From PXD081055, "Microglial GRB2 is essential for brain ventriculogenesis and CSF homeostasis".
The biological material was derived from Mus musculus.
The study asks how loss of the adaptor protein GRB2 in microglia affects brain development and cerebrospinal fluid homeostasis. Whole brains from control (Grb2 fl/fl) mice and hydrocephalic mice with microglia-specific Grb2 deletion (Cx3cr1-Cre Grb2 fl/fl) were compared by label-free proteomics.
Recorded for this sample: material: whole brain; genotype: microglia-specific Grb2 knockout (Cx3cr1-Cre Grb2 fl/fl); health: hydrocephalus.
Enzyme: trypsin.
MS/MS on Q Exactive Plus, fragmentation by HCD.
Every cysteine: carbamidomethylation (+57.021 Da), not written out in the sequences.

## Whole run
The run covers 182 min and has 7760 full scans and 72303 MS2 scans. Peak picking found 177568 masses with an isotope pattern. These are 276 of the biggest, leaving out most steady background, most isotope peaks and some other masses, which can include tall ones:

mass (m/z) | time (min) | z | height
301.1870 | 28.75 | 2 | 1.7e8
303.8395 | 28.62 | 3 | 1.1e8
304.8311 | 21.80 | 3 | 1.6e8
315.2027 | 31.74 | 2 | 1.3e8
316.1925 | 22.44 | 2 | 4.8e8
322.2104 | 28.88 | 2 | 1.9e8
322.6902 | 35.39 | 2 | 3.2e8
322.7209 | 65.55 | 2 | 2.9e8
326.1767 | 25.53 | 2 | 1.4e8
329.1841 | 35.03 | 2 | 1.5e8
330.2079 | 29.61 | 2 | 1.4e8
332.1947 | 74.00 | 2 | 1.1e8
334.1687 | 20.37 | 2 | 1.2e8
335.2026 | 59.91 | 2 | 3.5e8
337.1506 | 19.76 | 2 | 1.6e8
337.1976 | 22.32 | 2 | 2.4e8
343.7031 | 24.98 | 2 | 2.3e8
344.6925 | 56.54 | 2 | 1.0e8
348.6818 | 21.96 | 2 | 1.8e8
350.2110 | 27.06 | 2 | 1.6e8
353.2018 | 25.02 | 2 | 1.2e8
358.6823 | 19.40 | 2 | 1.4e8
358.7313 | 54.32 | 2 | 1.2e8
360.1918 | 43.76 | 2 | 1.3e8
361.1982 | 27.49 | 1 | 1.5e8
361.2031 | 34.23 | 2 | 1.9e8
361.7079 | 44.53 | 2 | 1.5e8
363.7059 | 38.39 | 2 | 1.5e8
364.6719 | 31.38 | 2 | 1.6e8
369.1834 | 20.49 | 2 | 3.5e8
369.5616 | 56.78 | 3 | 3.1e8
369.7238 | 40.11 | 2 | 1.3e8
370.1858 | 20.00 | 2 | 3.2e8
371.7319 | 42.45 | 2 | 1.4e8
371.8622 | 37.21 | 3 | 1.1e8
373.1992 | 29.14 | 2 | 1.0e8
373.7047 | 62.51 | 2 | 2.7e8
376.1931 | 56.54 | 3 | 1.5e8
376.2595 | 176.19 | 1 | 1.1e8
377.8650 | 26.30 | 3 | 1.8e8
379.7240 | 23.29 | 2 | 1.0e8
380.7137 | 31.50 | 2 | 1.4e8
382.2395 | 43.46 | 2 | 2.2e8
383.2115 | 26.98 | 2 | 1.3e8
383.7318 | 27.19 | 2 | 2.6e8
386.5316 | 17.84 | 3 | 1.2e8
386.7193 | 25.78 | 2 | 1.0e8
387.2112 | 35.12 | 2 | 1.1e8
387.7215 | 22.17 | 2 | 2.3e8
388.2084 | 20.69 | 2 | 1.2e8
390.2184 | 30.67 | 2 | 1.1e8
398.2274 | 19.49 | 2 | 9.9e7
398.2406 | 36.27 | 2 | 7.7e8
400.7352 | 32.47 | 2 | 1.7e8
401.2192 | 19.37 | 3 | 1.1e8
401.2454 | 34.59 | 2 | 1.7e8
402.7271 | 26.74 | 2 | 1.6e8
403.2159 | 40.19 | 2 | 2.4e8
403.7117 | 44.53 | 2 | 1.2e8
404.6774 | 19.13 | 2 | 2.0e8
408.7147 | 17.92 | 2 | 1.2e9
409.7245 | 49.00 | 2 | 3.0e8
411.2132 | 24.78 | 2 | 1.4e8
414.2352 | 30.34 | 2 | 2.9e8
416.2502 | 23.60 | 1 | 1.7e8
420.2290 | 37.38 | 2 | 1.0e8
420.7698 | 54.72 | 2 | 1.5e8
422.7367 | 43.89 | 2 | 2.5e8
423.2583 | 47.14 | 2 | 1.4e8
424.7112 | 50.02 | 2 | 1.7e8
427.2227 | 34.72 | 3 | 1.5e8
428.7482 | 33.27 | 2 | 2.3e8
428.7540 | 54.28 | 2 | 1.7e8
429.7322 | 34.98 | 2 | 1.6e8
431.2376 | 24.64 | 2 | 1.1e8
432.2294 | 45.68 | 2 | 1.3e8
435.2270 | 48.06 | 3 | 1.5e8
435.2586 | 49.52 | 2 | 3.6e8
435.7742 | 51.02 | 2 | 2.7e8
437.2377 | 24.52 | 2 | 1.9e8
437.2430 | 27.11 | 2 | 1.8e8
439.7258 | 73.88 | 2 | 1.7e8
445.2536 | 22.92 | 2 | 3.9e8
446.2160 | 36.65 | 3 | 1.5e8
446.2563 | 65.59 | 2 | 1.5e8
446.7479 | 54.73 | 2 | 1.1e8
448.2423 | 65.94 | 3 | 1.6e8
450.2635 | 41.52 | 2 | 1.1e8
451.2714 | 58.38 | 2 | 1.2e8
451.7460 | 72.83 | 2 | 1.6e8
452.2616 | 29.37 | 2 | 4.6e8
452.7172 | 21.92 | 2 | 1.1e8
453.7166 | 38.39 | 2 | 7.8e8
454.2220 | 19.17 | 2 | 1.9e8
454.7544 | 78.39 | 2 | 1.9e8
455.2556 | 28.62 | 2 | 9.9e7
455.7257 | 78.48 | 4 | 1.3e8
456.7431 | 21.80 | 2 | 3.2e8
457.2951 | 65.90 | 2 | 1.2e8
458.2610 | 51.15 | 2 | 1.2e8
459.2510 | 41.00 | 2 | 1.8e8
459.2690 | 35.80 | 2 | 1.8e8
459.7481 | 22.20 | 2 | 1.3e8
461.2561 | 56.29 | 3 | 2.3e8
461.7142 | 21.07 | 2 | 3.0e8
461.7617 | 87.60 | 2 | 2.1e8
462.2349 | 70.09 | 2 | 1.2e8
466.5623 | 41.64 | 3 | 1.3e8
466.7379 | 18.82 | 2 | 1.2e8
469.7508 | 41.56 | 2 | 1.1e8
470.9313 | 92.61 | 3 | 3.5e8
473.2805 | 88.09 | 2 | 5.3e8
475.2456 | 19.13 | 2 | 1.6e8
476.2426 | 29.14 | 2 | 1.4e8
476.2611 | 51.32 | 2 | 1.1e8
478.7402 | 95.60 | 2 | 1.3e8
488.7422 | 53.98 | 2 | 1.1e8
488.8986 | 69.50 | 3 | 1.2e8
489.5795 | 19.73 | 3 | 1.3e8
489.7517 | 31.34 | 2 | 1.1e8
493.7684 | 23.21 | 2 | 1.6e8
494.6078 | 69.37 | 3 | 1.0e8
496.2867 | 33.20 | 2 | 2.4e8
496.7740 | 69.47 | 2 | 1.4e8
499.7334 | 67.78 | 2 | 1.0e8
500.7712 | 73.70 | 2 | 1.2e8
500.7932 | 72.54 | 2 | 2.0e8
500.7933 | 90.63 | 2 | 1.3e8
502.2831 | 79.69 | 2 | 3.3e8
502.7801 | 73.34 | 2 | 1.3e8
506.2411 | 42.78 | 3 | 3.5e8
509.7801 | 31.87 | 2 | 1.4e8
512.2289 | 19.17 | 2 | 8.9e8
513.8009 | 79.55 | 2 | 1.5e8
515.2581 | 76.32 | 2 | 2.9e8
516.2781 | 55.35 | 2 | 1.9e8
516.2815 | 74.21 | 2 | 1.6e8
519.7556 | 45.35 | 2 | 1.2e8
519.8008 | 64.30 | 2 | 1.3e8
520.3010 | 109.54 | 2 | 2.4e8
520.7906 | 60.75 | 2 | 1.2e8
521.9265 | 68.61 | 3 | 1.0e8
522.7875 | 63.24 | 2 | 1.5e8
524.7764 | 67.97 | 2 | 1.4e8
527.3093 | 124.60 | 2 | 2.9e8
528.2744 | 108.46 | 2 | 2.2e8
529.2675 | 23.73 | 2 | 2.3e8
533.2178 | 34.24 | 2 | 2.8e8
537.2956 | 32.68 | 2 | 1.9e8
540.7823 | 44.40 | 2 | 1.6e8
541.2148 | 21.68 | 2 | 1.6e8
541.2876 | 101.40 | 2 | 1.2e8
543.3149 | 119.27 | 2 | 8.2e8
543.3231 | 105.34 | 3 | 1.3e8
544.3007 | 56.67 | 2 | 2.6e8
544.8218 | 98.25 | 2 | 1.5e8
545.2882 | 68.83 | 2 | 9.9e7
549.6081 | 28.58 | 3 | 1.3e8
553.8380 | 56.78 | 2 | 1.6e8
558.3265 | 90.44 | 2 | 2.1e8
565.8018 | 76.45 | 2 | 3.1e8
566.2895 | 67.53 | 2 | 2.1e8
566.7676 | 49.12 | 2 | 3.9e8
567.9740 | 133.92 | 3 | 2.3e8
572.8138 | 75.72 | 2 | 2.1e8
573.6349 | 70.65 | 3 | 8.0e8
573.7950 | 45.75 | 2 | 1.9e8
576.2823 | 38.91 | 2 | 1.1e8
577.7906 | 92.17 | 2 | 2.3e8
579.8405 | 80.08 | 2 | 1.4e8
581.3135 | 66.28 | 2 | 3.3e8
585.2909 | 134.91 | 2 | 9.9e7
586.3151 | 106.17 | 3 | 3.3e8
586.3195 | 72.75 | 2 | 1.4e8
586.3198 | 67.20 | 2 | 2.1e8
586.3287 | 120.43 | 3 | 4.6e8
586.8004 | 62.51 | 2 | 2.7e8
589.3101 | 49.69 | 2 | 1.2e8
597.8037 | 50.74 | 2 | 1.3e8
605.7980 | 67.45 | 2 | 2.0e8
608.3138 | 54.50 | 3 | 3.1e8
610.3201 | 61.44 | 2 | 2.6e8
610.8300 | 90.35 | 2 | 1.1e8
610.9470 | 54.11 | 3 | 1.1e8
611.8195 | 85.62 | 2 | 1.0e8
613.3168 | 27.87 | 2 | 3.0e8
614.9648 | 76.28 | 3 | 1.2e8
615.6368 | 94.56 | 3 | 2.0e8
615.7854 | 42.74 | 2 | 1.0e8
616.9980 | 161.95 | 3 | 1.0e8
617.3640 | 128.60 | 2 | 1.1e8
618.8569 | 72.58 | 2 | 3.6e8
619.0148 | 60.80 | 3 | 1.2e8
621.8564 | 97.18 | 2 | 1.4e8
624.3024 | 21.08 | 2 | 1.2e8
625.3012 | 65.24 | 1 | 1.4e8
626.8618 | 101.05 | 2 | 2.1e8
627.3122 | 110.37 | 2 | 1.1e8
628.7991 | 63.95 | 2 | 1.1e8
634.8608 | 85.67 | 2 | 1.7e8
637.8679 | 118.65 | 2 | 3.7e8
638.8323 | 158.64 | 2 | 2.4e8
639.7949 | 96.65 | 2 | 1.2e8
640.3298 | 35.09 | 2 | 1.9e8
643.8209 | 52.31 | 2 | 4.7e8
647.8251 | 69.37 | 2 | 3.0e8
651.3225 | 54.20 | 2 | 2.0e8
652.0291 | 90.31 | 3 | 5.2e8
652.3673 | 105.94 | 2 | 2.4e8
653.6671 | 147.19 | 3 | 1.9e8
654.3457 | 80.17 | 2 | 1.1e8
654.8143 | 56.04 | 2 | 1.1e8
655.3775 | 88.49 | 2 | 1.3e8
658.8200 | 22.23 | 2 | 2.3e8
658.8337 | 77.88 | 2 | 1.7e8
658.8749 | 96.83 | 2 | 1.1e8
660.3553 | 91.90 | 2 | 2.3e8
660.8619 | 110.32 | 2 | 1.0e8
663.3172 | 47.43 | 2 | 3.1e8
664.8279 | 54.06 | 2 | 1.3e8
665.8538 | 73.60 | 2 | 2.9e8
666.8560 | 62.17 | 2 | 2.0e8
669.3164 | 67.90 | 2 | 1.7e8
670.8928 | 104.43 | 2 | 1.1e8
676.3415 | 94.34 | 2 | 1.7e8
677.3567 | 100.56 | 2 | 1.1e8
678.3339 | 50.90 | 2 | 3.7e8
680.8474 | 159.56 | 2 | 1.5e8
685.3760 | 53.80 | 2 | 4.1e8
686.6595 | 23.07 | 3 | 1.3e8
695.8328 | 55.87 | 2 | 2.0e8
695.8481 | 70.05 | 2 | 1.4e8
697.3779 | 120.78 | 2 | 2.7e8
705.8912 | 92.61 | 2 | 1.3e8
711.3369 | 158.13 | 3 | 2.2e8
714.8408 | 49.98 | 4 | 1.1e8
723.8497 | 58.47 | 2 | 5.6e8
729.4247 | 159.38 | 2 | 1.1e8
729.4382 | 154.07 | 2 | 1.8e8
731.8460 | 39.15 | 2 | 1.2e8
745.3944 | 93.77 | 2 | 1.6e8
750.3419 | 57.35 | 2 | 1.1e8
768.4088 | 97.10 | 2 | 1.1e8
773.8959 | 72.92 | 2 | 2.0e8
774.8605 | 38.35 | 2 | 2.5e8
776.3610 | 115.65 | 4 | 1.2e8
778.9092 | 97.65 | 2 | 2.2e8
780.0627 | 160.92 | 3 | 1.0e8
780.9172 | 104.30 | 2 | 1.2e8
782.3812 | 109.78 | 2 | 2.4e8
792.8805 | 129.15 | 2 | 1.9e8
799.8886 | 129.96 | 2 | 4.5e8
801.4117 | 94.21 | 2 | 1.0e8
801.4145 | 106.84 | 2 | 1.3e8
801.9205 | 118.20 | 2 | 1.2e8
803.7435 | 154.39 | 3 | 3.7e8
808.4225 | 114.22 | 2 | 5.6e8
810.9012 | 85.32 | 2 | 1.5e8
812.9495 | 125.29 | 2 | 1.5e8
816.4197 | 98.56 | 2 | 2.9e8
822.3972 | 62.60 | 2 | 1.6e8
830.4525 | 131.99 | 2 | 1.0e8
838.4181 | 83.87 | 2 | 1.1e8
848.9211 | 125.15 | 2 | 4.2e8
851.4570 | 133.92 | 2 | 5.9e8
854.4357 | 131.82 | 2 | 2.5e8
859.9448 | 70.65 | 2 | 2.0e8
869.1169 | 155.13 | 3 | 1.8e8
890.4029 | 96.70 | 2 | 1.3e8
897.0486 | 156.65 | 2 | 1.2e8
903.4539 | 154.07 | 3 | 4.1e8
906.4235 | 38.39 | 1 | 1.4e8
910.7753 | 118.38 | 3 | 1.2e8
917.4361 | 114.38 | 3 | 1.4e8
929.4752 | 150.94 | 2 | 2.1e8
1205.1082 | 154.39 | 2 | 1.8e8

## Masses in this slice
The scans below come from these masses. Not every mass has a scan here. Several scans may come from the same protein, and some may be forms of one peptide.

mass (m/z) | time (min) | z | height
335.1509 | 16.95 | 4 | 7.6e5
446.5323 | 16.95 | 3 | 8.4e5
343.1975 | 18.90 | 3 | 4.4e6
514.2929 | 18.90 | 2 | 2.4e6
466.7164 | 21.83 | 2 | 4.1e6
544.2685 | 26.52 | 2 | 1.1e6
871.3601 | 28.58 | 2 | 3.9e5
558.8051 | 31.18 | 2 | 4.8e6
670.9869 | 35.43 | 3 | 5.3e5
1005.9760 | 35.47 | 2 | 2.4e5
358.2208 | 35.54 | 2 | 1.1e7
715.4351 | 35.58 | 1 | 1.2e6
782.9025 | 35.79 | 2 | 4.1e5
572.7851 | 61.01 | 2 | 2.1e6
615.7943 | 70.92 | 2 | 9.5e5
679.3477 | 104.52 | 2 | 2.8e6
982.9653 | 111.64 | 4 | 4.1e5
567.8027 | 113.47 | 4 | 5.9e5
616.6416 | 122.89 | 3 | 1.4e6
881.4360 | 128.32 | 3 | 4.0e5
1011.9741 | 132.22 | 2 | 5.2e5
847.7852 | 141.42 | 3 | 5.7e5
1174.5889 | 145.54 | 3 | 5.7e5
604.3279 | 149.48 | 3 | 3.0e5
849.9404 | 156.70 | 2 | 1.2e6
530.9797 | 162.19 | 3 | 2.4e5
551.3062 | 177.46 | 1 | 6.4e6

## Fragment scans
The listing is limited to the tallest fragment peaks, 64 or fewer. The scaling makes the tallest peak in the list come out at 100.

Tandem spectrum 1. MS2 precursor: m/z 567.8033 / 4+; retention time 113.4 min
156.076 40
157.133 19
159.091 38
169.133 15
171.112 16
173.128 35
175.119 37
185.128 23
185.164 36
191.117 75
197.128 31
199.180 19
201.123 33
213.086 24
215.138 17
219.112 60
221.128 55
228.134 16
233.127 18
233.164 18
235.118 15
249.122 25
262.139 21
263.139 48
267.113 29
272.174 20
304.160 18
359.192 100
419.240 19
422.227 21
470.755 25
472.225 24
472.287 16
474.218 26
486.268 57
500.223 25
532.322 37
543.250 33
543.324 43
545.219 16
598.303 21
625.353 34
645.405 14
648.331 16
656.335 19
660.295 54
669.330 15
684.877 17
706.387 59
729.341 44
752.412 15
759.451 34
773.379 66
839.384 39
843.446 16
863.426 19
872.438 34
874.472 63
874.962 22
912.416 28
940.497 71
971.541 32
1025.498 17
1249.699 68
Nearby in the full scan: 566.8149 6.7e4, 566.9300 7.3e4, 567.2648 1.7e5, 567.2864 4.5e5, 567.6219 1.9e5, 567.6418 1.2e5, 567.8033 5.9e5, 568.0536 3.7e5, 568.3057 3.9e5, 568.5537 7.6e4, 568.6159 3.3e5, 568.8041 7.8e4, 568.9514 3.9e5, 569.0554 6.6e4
Putative IDs: {"FATSLGSAFHPVLPHYATVPR": "99%"}
Peak labels: 175.119: y1, 191.117: a2, 219.112: b2, 228.134: y4-NH3++, 272.174: y2, 359.192: TSLG internal, 422.227: y7++, 470.755: y8++, 472.287: y4, 543.324: y5, 625.353: y11++, 669.330: PHYATV internal, 684.877: y12-H2O++, 706.387: y6, 843.446: y7, 874.962: y16++, 940.497: y8, 1249.699: y11

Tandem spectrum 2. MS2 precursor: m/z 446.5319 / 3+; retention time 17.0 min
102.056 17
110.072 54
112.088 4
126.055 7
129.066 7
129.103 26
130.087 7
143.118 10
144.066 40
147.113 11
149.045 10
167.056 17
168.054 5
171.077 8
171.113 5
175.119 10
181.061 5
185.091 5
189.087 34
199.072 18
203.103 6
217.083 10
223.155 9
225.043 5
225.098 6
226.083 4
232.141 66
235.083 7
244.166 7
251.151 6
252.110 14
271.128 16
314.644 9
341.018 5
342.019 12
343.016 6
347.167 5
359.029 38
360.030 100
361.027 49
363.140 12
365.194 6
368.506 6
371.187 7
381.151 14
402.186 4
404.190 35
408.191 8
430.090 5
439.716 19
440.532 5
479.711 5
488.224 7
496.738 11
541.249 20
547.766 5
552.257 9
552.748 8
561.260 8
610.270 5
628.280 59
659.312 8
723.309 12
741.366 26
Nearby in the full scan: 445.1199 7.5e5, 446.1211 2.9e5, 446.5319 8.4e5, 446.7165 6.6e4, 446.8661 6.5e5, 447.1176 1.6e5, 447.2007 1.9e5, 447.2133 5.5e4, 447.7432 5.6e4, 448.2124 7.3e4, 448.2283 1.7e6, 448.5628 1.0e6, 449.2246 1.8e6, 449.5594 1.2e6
Putative IDs: {"DTENHISHGDGR": "99%"}
Peak labels: 102.056: imm(E), 110.072: imm(H), 112.088: imm(R-NH3), 175.119: y1, 189.087: a2, 199.072: b2-H2O, 217.083: b2, 223.155: HI-CO internal, 225.098: SH internal, 232.141: y2, 251.151: HI internal, 252.110: NH internal, 271.128: y5++, 314.644: y6++, 347.167: y3, 363.140: ENH-H2O internal, 365.194: NHI internal, 371.187: y7++, 381.151: ENH internal, 404.190: y4, 408.191: y11+++, 439.716: y8++, 440.532: prec-H2O+++, 488.224: y9-NH3++, 496.738: y9++, 541.249: y5, 552.257: y10-H2O++, 552.748: y10-NH3++, 561.260: y10++, 610.270: y6-H2O, 628.280: y6, 741.366: y7

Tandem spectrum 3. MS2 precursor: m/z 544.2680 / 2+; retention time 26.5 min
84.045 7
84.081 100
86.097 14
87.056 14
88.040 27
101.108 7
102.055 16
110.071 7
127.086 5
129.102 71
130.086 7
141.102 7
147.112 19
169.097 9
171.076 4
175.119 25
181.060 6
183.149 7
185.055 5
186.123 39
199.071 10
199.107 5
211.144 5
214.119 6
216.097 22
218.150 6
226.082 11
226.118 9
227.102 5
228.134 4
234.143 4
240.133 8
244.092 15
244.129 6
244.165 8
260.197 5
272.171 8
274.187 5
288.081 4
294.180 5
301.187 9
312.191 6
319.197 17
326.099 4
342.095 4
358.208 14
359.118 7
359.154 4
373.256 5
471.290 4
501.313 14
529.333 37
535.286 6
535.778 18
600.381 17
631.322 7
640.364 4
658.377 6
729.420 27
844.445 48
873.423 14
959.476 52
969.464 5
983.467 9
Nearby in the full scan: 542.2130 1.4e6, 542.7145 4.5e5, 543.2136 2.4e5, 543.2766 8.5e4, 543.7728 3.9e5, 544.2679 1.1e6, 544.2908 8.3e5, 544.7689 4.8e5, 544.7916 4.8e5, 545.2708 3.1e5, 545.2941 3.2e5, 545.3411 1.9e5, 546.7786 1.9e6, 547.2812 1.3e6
Putative IDs: {"NEDAEPITAK": "99%"}
Peak labels: 84.045: imm(E-H2O), 84.081: imm(K-NH3), 86.097: imm(L/I), 87.056: a1, 88.040: imm(D), 101.108: imm(K), 102.055: imm(E), 129.102: y1-H2O, 130.086: y1-NH3, 147.112: y1, 216.097: a2, 218.150: y2, 226.082: b2-H2O, 244.092: b2, 294.180: PIT-H2O internal, 301.187: y3-H2O, 312.191: PIT internal, 319.197: y3, 342.095: b3-NH3, 359.118: b3, 529.333: y5, 640.364: y6-H2O, 658.377: y6, 729.420: y7, 844.445: y8
Probably mixed in: KDDEVQVVR (2+), giving 175.119: y1, 244.129: b2, 274.187: y2, 359.154: b3, 373.256: y3, 501.313: y4, 600.381: y5, 959.476: y8

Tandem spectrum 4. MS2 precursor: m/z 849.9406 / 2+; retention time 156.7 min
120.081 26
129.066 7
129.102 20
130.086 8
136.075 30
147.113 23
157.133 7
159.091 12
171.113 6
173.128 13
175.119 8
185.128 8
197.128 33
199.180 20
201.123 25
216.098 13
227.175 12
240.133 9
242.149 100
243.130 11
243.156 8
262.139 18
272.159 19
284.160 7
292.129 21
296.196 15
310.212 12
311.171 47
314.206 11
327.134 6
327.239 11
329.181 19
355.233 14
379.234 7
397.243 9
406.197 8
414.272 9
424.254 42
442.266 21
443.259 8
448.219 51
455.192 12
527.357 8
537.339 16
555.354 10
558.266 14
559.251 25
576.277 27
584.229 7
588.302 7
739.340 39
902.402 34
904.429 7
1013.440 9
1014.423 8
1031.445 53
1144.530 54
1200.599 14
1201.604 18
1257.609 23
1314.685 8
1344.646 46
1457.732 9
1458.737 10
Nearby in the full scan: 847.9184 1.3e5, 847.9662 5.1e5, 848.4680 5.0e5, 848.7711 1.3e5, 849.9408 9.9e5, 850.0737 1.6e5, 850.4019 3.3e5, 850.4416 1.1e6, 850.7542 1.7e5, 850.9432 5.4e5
Putative IDs: {"GALLSLIEYYQWDK": "99%"}
Peak labels: 129.066: b2, 129.102: y1-H2O, 130.086: y1-NH3, 136.075: imm(Y), 147.113: y1, 157.133: AL-CO internal, 159.091: imm(W), 173.128: LS-CO internal, 185.128: AL internal, 199.180: LL-CO internal, 201.123: LS internal, 227.175: LL internal, 242.149: b3, 262.139: y2, 292.129: YQ internal, 296.196: LLS-H2O internal, 314.206: LLS internal, 327.134: YY internal, 327.239: a4, 355.233: b4, 406.197: IEY internal, 414.272: a5, 424.254: b5-H2O, 442.266: b5, 448.219: y3, 455.192: YYQ internal, 527.357: a6, 537.339: b6-H2O, 555.354: b6, 558.266: y4-H2O, 559.251: y4-NH3, 576.277: y4, 739.340: y5, 902.402: y6, 1013.440: y7-H2O, 1014.423: y7-NH3, 1031.445: y7, 1144.530: y8, 1257.609: y9, 1344.646: y10, 1457.732: y11, 1458.737: y11 M+1

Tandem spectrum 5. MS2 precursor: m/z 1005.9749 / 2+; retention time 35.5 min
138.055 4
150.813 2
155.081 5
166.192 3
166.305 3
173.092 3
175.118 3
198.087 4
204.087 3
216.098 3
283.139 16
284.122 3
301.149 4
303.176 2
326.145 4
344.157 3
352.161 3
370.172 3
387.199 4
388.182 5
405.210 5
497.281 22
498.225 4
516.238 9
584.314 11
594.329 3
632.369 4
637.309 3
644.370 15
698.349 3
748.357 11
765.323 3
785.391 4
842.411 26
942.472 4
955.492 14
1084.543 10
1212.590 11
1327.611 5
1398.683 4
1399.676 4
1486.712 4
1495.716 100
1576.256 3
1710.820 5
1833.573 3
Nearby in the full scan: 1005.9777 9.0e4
Putative IDs: {"ATQSQPADQELGSNSPPQR": "99%"}
Peak labels: 155.081: b2-H2O, 173.092: b2, 175.118: y1, 198.087: QS-H2O internal, 216.098: QS internal, 283.139: b3-H2O, 284.122: b3-NH3, 301.149: b3, 303.176: y2, 326.145: QSQ-H2O internal, 344.157: QSQ internal, 370.172: b4-H2O, 388.182: b4, 497.281: y4, 498.225: b5-H2O, 516.238: b5, 584.314: y5, 698.349: y6, 748.357: y14++, 785.391: y7, 842.411: y8, 955.492: y9, 1084.543: y10, 1212.590: y11, 1327.611: y12, 1495.716: y14, 1710.820: y16

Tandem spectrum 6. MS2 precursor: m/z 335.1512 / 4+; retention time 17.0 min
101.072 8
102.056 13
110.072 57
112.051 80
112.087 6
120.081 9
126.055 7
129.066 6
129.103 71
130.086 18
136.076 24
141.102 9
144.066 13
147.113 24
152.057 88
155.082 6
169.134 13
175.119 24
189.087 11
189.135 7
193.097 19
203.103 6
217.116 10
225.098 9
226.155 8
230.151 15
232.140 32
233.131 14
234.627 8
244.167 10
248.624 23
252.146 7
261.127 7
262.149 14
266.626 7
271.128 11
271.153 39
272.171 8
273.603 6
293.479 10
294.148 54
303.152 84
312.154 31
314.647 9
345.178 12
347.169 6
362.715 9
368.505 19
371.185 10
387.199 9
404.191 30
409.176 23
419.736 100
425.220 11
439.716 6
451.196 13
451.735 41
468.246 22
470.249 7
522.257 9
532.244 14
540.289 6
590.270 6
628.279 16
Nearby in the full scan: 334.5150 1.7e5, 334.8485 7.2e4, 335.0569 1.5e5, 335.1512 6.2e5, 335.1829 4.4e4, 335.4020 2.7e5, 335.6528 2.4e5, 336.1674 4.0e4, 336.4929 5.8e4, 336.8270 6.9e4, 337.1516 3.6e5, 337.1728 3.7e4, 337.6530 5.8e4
The same neutral mass as scan 2, at another charge and at about the same time. Shared peaks include scan 2's y2, y3, y4, y5++, y6, y6++, y7++ and y8++.
Putative IDs: {"DTENHISHGDGR": "99%"}
Peak labels: 102.056: imm(E), 110.072: imm(H), 112.087: imm(R-NH3), 175.119: y1, 189.087: a2, 232.140: y2, 271.128: y5++, 293.479: y8+++, 314.647: y6++, 347.169: y3, 371.185: y7++, 404.191: y4, 439.716: y8++, 628.279: y6

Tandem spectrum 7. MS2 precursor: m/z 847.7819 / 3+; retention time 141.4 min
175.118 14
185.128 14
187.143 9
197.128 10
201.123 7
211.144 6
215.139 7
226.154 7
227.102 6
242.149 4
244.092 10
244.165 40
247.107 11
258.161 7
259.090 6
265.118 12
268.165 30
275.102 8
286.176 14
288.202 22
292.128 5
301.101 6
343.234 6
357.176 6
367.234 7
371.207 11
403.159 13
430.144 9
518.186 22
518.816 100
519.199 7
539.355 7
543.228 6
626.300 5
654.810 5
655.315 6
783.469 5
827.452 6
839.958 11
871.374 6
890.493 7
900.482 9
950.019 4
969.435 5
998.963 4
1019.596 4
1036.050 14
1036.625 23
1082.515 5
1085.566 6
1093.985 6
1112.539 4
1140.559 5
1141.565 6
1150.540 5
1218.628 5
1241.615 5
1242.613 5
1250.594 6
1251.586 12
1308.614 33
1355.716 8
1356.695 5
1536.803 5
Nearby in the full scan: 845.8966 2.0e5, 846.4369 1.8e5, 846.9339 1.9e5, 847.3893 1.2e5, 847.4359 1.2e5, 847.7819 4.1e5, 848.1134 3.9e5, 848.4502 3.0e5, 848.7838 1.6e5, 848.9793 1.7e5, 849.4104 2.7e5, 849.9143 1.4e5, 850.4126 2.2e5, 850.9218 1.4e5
Putative IDs: {"EYQDLLTPLLHQTTEGYPVVPK": "90%", "LAWVGDVFTTTPTDPRPLTSPLR selected as M+1": "5%"}
More than one peptide fits the precursor and some of the fragments.
Peak labels under the best match: 226.154: y2-H2O, 244.165: y2, 265.118: a2, 275.102: b2-H2O, 343.234: y3, 357.176: QDL internal, 403.159: b3-H2O, 518.186: b4-H2O, 539.355: y5, 839.958: y15++, 890.493: y16++, 1140.559: b20-H2O++, 1218.628: y11, 1355.716: y12

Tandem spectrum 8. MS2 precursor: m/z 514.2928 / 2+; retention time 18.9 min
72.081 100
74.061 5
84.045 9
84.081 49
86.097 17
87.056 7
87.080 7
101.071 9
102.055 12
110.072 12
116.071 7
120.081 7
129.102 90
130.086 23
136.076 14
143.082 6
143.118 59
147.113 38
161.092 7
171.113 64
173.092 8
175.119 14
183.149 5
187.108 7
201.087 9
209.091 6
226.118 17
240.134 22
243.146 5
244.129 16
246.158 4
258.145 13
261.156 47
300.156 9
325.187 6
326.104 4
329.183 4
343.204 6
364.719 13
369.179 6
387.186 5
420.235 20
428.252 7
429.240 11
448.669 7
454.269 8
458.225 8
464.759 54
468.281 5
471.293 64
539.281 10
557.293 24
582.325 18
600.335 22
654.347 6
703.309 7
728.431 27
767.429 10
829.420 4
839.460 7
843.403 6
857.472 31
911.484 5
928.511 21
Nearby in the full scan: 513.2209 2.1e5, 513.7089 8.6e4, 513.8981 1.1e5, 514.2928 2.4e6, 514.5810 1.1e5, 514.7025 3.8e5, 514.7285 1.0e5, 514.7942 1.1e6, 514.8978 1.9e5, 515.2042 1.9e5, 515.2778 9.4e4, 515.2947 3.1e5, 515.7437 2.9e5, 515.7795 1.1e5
Putative IDs: {"VAEKEPINK": "99%"}
Peak labels: 72.081: imm(V), 84.045: imm(E-H2O), 84.081: imm(K-NH3), 86.097: imm(L/I), 87.056: imm(N), 102.055: imm(E), 129.102: y1-H2O, 130.086: y1-NH3, 143.118: a2, 147.113: y1, 171.113: b2, 173.092: AE-CO internal, 201.087: AE internal, 240.134: EK-H2O internal, 243.146: y2-H2O, 244.129: y2-NH3, 258.145: EK internal, 261.156: y2, 300.156: b3, 325.187: PIN internal, 329.183: AEK internal, 364.719: y6++, 369.179: EKE-H2O internal, 387.186: EKE internal, 420.235: y7-H2O++, 428.252: b4, 429.240: y7++, 454.269: y4-NH3, 458.225: AEKE internal, 464.759: y8++, 468.281: KEPI internal, 471.293: y4, 539.281: b5-H2O, 557.293: b5, 582.325: y5-H2O, 600.335: y5, 654.347: b6, 728.431: y6, 767.429: b7, 839.460: y7-H2O, 857.472: y7, 911.484: y8-NH3, 928.511: y8

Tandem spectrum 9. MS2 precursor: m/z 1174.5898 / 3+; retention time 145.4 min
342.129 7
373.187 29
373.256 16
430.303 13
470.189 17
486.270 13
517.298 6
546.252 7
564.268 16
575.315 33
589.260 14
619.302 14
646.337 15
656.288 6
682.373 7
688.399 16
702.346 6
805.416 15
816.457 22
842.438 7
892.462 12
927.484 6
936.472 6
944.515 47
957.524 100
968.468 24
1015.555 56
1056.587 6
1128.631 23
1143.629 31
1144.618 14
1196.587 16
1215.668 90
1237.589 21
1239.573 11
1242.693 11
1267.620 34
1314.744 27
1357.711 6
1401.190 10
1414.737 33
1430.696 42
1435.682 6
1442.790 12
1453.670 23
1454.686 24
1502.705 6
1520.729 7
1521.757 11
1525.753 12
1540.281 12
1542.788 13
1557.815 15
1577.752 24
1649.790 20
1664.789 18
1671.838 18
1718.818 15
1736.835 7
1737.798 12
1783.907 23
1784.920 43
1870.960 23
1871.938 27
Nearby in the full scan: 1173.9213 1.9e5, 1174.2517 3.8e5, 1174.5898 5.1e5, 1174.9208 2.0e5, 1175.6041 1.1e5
Putative IDs: {"SEPQFIQLDSHGNPVSPEDQVSLAQQISDVVR selected as M+2": "99%"}
Peak labels: 342.129: PED internal, 373.187: PQF internal, 373.256: y3, 470.189: PEDQ internal, 486.270: PQFI internal, 575.315: y5, 589.260: b5, 656.288: PEDQVS internal, 688.399: y6, 702.346: b6, 816.457: y7, 892.462: y16++, 927.484: y8-NH3, 944.515: y8, 1015.555: y9, 1128.631: y10, 1215.668: y11, 1314.744: y12, 1401.190: y26-NH3++, 1442.790: y13, 1453.670: b13, 1454.686: b13 M+1, 1557.815: y14, 1649.790: b15, 1664.789: b31-NH3++, 1718.818: b16-H2O, 1736.835: b16, 1783.907: y16, 1784.920: y16 M+1, 1870.960: y17

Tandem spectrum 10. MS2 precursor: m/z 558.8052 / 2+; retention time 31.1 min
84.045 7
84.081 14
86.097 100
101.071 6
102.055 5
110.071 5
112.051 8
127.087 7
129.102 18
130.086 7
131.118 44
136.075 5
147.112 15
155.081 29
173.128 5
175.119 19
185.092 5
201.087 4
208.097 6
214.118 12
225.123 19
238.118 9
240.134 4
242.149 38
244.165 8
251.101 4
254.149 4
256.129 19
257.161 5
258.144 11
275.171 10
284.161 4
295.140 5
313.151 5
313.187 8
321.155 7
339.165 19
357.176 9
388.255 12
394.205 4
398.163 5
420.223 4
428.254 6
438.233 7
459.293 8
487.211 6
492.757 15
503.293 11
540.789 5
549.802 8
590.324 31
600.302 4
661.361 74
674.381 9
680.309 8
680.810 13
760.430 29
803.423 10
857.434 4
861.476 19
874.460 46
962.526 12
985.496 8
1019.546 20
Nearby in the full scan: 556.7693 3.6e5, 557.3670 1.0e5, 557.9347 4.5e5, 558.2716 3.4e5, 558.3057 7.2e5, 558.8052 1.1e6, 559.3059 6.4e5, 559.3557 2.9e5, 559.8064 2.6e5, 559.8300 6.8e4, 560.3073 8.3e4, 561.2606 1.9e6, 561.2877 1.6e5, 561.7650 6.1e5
Putative IDs: {"PGTTVASGVTAR": "99%"}
Peak labels: 127.087: a2, 155.081: b2, 175.119: y1, 238.118: b3-H2O, 240.134: VAS-H2O internal, 256.129: b3, 258.144: VAS internal, 339.165: b4-H2O, 357.176: b4, 438.233: b5-H2O, 503.293: y5, 549.802: prec-H2O++, 590.324: y6, 661.361: y7, 760.430: y8, 861.476: y9, 962.526: y10, 1019.546: y11

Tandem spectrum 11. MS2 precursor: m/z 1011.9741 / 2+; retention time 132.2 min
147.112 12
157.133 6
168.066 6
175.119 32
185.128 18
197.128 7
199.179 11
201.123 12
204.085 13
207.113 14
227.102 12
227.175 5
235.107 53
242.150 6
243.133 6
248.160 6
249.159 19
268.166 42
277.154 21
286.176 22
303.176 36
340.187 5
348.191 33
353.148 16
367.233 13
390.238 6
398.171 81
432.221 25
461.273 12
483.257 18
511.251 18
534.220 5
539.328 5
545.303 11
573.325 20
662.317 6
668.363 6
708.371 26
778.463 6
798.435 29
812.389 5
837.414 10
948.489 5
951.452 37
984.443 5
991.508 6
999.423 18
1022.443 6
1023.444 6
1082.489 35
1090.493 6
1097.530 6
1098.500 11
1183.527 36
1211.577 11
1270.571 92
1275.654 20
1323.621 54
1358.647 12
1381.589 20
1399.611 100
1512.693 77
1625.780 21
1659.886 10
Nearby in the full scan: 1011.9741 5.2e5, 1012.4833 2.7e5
Putative IDs: {"YAYLLESTMNEYIEQR": "99%"}
Peak labels: 175.119: y1, 199.179: LL-CO internal, 207.113: a2, 227.175: LL internal, 235.107: b2, 243.133: LE internal, 249.159: YL-CO internal, 277.154: YL internal, 303.176: y2, 348.191: AYL internal, 390.238: YLL internal, 398.171: b3, 432.221: y3, 461.273: AYLL internal, 483.257: a4, 511.251: b4, 545.303: y4, 708.371: y5, 837.414: y6, 951.452: y7, 1082.489: y8, 1183.527: y9, 1270.571: y10, 1381.589: y11-H2O, 1399.611: y11, 1512.693: y12, 1625.780: y13

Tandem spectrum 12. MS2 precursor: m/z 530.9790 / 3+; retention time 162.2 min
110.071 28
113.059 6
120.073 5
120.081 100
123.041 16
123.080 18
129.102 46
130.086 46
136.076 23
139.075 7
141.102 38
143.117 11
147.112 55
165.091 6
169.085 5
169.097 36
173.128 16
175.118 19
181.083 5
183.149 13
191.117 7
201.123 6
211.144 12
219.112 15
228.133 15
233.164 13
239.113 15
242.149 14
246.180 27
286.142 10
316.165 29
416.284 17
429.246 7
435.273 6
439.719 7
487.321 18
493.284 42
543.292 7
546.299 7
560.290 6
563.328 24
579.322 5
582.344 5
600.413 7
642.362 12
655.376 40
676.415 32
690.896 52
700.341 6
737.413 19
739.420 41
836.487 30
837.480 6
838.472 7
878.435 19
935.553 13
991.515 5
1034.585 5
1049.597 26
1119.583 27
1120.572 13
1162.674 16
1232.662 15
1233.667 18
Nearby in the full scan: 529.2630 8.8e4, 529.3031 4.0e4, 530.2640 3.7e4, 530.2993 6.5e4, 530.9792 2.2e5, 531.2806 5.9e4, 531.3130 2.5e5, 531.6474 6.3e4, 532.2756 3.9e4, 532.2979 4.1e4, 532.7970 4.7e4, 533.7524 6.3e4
Putative IDs: {"IPAFLNVVDIAGLVK with a sodium ion in place of a proton (+21.982 Da) (unlocalised)": "90%"}
Peak labels: 120.081: imm(F), 129.102: y1-H2O, 130.086: y1-NH3, 141.102: PA-CO internal, 147.112: y1, 169.097: PA internal, 183.149: a2, 191.117: AF-CO internal, 211.144: b2, 219.112: AF internal, 228.133: LN internal, 242.149: IAG internal, 246.180: y2, 316.165: PAF internal, 416.284: y4, 429.246: b4, 487.321: y5, 493.284: y14+++, 543.292: PAFLN internal, 600.413: y6, 642.362: PAFLNV internal, 655.376: y12++, 690.896: y13++, 737.413: y7, 739.420: y14++, 836.487: y8, 837.480: b8-NH3, 935.553: y9, 991.515: b9, 1049.597: y10, 1162.674: y11, 1232.662: b12, 1233.667: b12 M+1

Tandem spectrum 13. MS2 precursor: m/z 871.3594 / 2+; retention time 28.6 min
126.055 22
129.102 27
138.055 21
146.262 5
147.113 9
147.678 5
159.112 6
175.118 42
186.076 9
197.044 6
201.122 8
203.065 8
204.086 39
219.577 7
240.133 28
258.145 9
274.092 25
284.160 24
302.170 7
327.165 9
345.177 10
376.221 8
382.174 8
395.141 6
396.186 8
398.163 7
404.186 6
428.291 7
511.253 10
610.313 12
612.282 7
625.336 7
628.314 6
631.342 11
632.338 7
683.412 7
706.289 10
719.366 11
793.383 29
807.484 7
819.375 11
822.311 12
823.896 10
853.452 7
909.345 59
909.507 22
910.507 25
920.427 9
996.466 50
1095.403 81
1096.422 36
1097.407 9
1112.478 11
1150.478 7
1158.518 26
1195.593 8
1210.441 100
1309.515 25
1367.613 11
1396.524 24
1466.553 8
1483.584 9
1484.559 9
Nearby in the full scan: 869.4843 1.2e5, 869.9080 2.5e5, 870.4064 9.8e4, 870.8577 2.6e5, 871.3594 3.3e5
Putative IDs: {"GSISSVDGESCNGSNDR selected as M+1": "99%"}
Peak labels: 175.118: y1, 240.133: b3-H2O, 258.145: b3, 327.165: b4-H2O, 345.177: b4, 404.186: y3, 822.311: y7, 909.345: y8, 1095.403: y10, 1210.441: y11, 1309.515: y12, 1396.524: y13, 1466.553: y14-NH3, 1483.584: y14

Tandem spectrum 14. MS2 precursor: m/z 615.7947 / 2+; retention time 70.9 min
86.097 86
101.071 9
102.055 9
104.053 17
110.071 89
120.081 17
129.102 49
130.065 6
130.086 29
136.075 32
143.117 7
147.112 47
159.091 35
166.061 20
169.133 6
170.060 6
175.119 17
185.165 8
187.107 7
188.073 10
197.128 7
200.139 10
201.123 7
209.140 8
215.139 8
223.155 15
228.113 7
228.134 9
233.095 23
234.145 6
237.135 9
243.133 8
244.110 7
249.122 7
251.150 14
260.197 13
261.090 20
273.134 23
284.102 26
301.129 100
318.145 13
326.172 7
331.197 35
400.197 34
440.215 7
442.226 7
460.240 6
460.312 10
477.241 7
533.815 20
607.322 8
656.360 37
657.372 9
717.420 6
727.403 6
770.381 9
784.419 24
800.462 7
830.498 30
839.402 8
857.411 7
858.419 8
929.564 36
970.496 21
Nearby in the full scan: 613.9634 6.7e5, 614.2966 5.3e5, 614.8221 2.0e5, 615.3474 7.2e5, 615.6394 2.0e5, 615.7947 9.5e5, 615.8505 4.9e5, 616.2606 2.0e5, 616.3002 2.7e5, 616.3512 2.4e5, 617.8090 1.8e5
Putative IDs: {"MEWGAPVEPSK": "99%"}
Peak labels: 102.055: imm(E), 104.053: imm(M), 129.102: y1-H2O, 130.086: y1-NH3, 147.112: y1, 159.091: imm(W), 233.095: a2, 234.145: y2, 261.090: b2, 326.172: PVE internal, 331.197: y3, 442.226: y4-H2O, 460.240: y4, 477.241: y9-NH3++, 656.360: y6, 727.403: y7, 784.419: y8, 970.496: y9
Probably mixed in: YHVLQESLIK (2+), giving 260.197: y2, 301.129: b2, 400.197: b3, 460.312: y4, 770.381: b6, 830.498: y7, 857.411: b7, 929.564: y8

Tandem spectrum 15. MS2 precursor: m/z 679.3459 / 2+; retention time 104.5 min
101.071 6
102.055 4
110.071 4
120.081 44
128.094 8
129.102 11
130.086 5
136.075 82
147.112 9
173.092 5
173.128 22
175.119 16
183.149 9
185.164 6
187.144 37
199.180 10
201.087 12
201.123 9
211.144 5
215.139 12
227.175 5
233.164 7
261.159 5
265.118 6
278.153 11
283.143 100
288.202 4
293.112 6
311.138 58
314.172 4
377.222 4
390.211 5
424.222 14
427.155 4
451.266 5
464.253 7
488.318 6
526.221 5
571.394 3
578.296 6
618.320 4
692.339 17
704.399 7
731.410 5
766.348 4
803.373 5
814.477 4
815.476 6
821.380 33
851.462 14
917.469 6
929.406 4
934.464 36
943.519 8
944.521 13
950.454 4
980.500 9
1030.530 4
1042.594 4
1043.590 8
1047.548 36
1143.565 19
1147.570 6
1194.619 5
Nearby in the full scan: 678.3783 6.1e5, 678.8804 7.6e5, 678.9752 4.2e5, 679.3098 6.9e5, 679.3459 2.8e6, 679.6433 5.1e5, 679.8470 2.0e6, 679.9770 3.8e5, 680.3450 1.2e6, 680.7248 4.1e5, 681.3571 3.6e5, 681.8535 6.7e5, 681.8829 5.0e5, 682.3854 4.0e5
Putative IDs: {"YFLLENNSVMK": "99%"}
Peak labels: 102.055: imm(E), 120.081: imm(F), 129.102: y1-H2O, 130.086: y1-NH3, 136.075: imm(Y), 147.112: y1, 199.180: LL-CO internal, 227.175: LL internal, 233.164: FL-CO internal, 261.159: FL internal, 278.153: y2, 283.143: a2, 311.138: b2, 377.222: y3, 424.222: b3, 464.253: y4, 578.296: y5, 692.339: y6, 803.373: y7-H2O, 821.380: y7, 934.464: y8, 1030.530: y9-NH3, 1047.548: y9, 1194.619: y10

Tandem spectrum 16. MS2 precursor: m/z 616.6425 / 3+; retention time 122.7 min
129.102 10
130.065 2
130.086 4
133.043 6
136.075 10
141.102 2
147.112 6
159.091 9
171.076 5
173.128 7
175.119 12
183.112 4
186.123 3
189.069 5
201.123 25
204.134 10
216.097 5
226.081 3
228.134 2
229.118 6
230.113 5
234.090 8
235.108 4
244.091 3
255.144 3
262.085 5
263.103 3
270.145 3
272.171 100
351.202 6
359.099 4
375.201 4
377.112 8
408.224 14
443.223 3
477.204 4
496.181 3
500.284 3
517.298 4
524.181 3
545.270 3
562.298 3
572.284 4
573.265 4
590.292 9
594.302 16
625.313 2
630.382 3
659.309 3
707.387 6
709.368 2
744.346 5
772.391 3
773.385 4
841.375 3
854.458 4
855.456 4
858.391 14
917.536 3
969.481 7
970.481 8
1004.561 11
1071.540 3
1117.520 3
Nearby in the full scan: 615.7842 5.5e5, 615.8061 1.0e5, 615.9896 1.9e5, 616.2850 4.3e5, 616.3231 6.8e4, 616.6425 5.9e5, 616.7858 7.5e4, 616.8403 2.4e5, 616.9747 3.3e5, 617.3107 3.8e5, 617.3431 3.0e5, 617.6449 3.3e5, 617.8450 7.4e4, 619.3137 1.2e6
Putative IDs: {"ISQNFLSSINEDIDPR": "99%"}
Peak labels: 173.128: a2, 175.119: y1, 183.112: b2-H2O, 201.123: b2, 216.097: SQ internal, 226.081: NE-H2O internal, 228.134: IN internal, 229.118: DI internal, 244.091: NE internal, 255.144: y2-NH3, 272.171: y2, 375.201: NFL internal, 443.223: b4, 477.204: SQNF internal, 500.284: y4, 562.298: a5, 572.284: b5-H2O, 590.292: b5, 744.346: y6, 772.391: b7-H2O, 773.385: b7-NH3, 858.391: y7

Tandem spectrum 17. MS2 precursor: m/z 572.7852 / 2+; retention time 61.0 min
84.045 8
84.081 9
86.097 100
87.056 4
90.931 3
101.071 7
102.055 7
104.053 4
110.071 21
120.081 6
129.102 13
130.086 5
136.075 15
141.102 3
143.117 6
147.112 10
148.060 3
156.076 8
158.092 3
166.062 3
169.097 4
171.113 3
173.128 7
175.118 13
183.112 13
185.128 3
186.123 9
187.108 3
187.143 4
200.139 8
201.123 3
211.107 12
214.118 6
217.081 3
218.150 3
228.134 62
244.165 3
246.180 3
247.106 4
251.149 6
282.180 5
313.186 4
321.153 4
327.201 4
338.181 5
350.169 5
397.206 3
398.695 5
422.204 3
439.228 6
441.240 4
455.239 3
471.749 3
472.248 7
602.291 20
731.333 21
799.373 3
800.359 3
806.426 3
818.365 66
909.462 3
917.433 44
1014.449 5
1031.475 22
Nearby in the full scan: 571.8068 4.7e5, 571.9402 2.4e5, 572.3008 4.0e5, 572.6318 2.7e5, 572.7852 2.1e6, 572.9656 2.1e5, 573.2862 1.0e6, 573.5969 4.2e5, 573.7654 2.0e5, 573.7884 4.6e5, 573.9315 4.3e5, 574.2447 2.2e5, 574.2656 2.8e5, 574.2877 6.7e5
Putative IDs: {"INVSEYTYR": "99%"}
Peak labels: 84.045: imm(E-H2O), 86.097: imm(L/I), 87.056: imm(N), 102.055: imm(E), 136.075: imm(Y), 158.092: y1-NH3, 169.097: VS-H2O internal, 175.118: y1, 186.123: NV-CO internal, 187.108: VS internal, 200.139: a2, 211.107: b2-NH3, 214.118: NV internal, 217.081: SE internal, 228.134: b2, 321.153: y2-NH3, 327.201: b3, 338.181: y2, 397.206: b4-NH3, 422.204: y3-NH3, 439.228: y3, 602.291: y4, 731.333: y5, 800.359: y6-H2O, 818.365: y6, 917.433: y7, 1014.449: y8-NH3, 1031.475: y8

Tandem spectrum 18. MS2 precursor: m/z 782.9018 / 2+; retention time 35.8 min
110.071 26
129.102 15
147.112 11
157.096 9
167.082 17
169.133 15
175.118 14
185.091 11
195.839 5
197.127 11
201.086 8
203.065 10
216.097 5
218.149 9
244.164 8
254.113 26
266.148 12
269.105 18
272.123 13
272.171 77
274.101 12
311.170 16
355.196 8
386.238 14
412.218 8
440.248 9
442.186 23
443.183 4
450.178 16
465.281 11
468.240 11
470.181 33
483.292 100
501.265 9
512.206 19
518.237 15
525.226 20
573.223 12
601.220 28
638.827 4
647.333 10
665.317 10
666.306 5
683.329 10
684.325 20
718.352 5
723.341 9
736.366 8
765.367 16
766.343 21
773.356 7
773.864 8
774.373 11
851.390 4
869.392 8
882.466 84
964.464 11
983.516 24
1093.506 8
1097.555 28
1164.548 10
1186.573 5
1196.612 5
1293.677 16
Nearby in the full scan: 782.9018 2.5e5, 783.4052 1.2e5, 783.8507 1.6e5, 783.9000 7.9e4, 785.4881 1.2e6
Putative IDs: {"PSSPVNTPSSQPPAAK": "99%"}
Peak labels: 129.102: y1-H2O, 147.112: y1, 157.096: a2, 167.082: b2-H2O, 169.133: PV-CO internal, 185.091: b2, 197.127: PV internal, 216.097: NT internal, 218.149: y2, 254.113: b3-H2O, 266.148: PPA internal, 272.123: b3, 311.170: PVN internal, 386.238: y4, 412.218: PVNT internal, 440.248: a5, 468.240: b5, 483.292: y5, 638.827: y13-NH3++, 647.333: y13++, 665.317: b7-H2O, 666.306: b7-NH3, 683.329: b7, 882.466: y9, 983.516: y10, 1097.555: y11, 1196.612: y12, 1293.677: y13

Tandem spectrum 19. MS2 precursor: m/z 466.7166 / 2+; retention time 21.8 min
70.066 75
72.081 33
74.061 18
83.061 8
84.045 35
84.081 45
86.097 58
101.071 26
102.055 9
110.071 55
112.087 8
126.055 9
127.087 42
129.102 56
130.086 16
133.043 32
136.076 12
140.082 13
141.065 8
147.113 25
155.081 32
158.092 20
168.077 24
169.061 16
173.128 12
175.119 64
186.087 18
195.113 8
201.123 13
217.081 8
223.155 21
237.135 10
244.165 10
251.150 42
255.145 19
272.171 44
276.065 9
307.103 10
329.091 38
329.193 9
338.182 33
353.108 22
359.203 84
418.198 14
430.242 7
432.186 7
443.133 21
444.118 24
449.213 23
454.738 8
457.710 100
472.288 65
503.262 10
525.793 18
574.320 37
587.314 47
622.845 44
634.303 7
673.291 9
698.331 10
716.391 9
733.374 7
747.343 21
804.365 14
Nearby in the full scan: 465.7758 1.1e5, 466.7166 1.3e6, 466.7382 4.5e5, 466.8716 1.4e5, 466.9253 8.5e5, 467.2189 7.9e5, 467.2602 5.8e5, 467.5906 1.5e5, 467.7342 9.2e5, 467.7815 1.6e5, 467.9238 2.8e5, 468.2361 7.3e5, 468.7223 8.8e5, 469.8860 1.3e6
Putative IDs: {"QGCDISPR": "99%"}
Peak labels: 70.066: imm(P), 84.045: imm(Q-NH3), 86.097: imm(L/I), 101.071: a1, 112.087: imm(R-NH3), 133.043: imm(C(cam)), 158.092: a2, 168.077: b2-H2O, 169.061: b2-NH3, 173.128: IS-CO internal, 175.119: y1, 186.087: b2, 201.123: IS internal, 255.145: y2-NH3, 272.171: y2, 276.065: CD internal, 329.091: b3-NH3, 359.203: y3, 443.133: b4-H2O, 444.118: b4-NH3, 457.710: prec-H2O++, 472.288: y4, 587.314: y5, 747.343: y6, 804.365: y7

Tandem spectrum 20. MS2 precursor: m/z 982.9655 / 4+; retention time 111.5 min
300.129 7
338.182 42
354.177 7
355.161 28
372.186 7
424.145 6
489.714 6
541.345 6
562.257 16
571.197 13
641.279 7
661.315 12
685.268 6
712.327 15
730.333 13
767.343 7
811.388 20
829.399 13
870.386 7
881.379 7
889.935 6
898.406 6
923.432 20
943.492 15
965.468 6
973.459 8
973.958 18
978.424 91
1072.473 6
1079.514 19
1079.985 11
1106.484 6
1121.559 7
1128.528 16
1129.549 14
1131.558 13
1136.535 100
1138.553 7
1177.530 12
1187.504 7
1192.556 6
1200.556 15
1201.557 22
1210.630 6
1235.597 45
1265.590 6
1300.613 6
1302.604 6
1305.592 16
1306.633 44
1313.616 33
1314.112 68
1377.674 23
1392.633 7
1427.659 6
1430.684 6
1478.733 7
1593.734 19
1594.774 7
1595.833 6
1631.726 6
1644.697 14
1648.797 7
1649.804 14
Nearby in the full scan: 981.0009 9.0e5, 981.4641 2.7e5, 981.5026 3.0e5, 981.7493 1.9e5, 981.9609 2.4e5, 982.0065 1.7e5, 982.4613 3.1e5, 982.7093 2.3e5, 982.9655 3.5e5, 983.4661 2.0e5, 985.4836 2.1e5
Putative IDs: {"EENSEISVNAGGIPEQIQSLSVHDSQAQPNANEDYR selected as M+3": "85%"}
Peak labels: 300.129: NAN internal, 338.182: y2, 355.161: PEQ internal, 372.186: SVNA internal, 489.714: y8++, 571.197: b5-H2O, 685.268: b6-NH3, 767.343: y6, 870.386: b8-H2O, 881.379: y7, 978.424: y8, 1079.985: y19++, 1106.484: y9, 1136.535: y20++, 1177.530: y10, 1187.504: b12, 1200.556: y21++, 1201.557: b23-NH3++, 1300.613: b13, 1302.604: b25-NH3++, 1305.592: y11, 1313.616: y23++, 1314.112: y23++ M+1, 1392.633: y12, 1644.697: y14

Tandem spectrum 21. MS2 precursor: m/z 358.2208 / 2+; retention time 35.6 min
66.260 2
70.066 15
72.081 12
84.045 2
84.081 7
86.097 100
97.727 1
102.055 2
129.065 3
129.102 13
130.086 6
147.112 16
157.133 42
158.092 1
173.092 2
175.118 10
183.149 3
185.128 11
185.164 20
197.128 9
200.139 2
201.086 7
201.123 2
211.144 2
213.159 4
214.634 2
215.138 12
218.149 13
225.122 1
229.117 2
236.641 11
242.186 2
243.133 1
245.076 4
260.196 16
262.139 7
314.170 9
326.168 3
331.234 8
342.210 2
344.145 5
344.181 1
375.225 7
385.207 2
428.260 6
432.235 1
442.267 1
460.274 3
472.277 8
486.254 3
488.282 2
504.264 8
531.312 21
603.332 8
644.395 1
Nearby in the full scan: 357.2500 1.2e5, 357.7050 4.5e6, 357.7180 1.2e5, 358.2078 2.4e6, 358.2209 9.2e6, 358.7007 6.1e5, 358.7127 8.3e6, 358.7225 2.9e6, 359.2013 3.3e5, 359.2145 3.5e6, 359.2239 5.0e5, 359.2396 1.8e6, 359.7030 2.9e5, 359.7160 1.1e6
Putative IDs: {"ALAEIAK": "99%"}
Peak labels: 84.045: imm(E-H2O), 84.081: imm(K-NH3), 86.097: imm(L/I), 102.055: imm(E), 129.102: y1-H2O, 130.086: y1-NH3, 147.112: y1, 157.133: a2, 173.092: AE-CO internal, 185.128: b2, 200.139: y2-H2O, 201.086: AE internal, 201.123: y2-NH3, 215.138: EI-CO internal, 218.149: y2, 225.122: EI-H2O internal, 243.133: EI internal, 314.170: LAE internal, 331.234: y3, 385.207: b4, 442.267: y4-H2O, 460.274: y4, 531.312: y5, 644.395: y6

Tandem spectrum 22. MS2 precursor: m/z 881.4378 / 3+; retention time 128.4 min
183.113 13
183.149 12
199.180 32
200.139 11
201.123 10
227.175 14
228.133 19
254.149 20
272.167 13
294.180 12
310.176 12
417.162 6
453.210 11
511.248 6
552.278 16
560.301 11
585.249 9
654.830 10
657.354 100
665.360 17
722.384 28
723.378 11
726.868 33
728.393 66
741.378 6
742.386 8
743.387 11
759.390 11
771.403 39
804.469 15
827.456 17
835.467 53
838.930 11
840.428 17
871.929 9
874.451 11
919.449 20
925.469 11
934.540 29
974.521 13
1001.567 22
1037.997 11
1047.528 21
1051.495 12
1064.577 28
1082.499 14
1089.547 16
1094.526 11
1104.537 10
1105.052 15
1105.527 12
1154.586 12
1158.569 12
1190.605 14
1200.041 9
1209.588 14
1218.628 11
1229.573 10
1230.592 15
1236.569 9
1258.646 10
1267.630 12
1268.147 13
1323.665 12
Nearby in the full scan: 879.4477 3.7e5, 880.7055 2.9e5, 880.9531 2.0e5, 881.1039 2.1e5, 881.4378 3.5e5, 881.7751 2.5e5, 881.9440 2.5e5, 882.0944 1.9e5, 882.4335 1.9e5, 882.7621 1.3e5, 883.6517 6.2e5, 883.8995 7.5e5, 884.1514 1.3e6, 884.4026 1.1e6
Putative IDs: {"HSVEVLGIVSDDAETDFVAPGENLK selected as M+1": "99%"}
Peak labels: 417.162: VSDD internal, 453.210: b4, 511.248: PGENL internal, 552.278: b5, 560.301: y5, 657.354: y6, 665.360: b6, 722.384: b7, 728.393: y7, 827.456: y8, 835.467: b8, 934.540: b9, 974.521: y9, 1089.547: y10, 1190.605: y11

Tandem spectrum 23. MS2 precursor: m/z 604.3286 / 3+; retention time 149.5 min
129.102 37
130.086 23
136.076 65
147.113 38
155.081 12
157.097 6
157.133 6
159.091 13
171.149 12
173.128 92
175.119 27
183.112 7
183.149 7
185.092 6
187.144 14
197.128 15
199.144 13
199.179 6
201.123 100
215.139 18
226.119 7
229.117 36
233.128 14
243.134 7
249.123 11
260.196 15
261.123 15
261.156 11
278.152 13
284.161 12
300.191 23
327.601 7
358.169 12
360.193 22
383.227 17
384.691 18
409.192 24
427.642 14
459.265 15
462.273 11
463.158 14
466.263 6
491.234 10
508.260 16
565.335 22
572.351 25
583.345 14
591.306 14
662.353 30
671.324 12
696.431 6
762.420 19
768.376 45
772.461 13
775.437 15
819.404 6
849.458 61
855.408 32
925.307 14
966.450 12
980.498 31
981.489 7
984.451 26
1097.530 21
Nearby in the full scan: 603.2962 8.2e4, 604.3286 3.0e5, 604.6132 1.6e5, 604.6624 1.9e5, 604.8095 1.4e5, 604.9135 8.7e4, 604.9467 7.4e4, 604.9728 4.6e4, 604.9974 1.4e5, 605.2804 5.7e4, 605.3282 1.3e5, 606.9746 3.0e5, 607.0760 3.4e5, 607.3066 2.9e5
Putative IDs: {"TVVVTTILESPYVMMK": "99%"}
Peak labels: 129.102: y1-H2O, 130.086: y1-NH3, 136.076: imm(Y), 147.113: y1, 157.097: SP-CO internal, 171.149: VV-CO internal, 173.128: a2, 183.112: b2-H2O, 185.092: SP internal, 187.144: TI-CO internal, 197.128: TI-H2O internal, 199.144: VV internal, 201.123: b2, 215.139: TI internal, 243.134: LE internal, 261.123: y2-NH3, 278.152: y2, 300.191: b3, 360.193: PYV internal, 384.691: y6++, 409.192: y3, 491.234: y4-NH3, 508.260: y4, 583.345: b6-H2O, 671.324: y5, 696.431: b7-H2O, 768.376: y6, 855.408: y7, 984.451: y8, 1097.530: y9

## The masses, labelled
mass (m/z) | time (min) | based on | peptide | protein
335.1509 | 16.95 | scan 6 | DTENHISHGDGR | Mark3
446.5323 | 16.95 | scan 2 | DTENHISHGDGR | Mark3
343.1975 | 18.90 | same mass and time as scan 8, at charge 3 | VAEKEPINK | Abr
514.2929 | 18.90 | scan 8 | VAEKEPINK | Abr
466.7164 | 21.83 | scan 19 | QGCDISPR | Gria2 (or a close relative)
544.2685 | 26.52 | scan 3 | NEDAEPITAK | Enah
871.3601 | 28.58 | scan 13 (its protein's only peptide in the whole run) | GSISSVDGESCNGSNDR selected as M+1 | Tbc1d23 (rests on one peptide)
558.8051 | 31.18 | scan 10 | PGTTVASGVTAR | Tbc1d10b
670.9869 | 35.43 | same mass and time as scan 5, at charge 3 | ATQSQPADQELGSNSPPQR | Dpp10
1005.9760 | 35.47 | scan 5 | ATQSQPADQELGSNSPPQR | Dpp10
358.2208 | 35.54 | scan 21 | ALAEIAK | Sfpq
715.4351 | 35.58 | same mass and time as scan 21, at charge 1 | ALAEIAK | Sfpq
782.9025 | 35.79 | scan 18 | PSSPVNTPSSQPPAAK | Enah
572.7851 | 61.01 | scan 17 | INVSEYTYR | Gucy1b1
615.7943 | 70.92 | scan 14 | MEWGAPVEPSK | Gspt2
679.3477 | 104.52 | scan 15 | YFLLENNSVMK | Dpp10
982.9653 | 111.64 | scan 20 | EENSEISVNAGGIPEQIQSLSVHDSQAQPNANEDYR selected as M+3 | Stk39
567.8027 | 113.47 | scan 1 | FATSLGSAFHPVLPHYATVPR | Enah
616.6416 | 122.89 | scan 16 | ISQNFLSSINEDIDPR | Abr
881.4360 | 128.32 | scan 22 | HSVEVLGIVSDDAETDFVAPGENLK selected as M+1 | Gspt2
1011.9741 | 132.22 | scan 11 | YAYLLESTMNEYIEQR | Gria2 (or a close relative)
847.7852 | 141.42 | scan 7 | EYQDLLTPLLHQTTEGYPVVPK | Phkb
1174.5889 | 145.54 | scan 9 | SEPQFIQLDSHGNPVSPEDQVSLAQQISDVVR selected as M+2 | Robo1
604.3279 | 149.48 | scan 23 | TVVVTTILESPYVMMK | Gria2
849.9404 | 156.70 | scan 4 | GALLSLIEYYQWDK | Gria2
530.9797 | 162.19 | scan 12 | IPAFLNVVDIAGLVK and a sodium ion in place of a proton (+21.982 Da), position not fixed by the fragments | Ola1
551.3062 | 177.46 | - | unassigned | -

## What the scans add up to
- Scans 1, 3 and 18: 3 peptides of Protein enabled homolog (Enah, Q03173). These scans cover residues 325-345, 353-368 and 706-715 of its 802 residues.
- Scans 4, 11, 19 and 23: 4 peptides of Glutamate receptor 2 (Gria2, P23819). These scans cover residues 134-147, 415-430, 608-615 and 721-736 of its 883 residues. 2 of the peptides could also come from a close relative.
- Scans 5 and 15: 2 peptides of Inactive dipeptidyl peptidase 10 (Dpp10, Q6NXK7). These scans cover residues 13-31 and 513-523 of its 797 residues.
- Scans 8 and 16: 2 peptides of Active breakpoint cluster region-related protein (Abr, Q5SSL4). These scans cover residues 273-288 and 782-790 of its 859 residues.
- Scans 14 and 22: 2 peptides of Eukaryotic peptide chain release factor GTP-binding subunit ERF3B (Gspt2, Q149F3). These scans cover residues 110-120 and 472-496 of its 632 residues.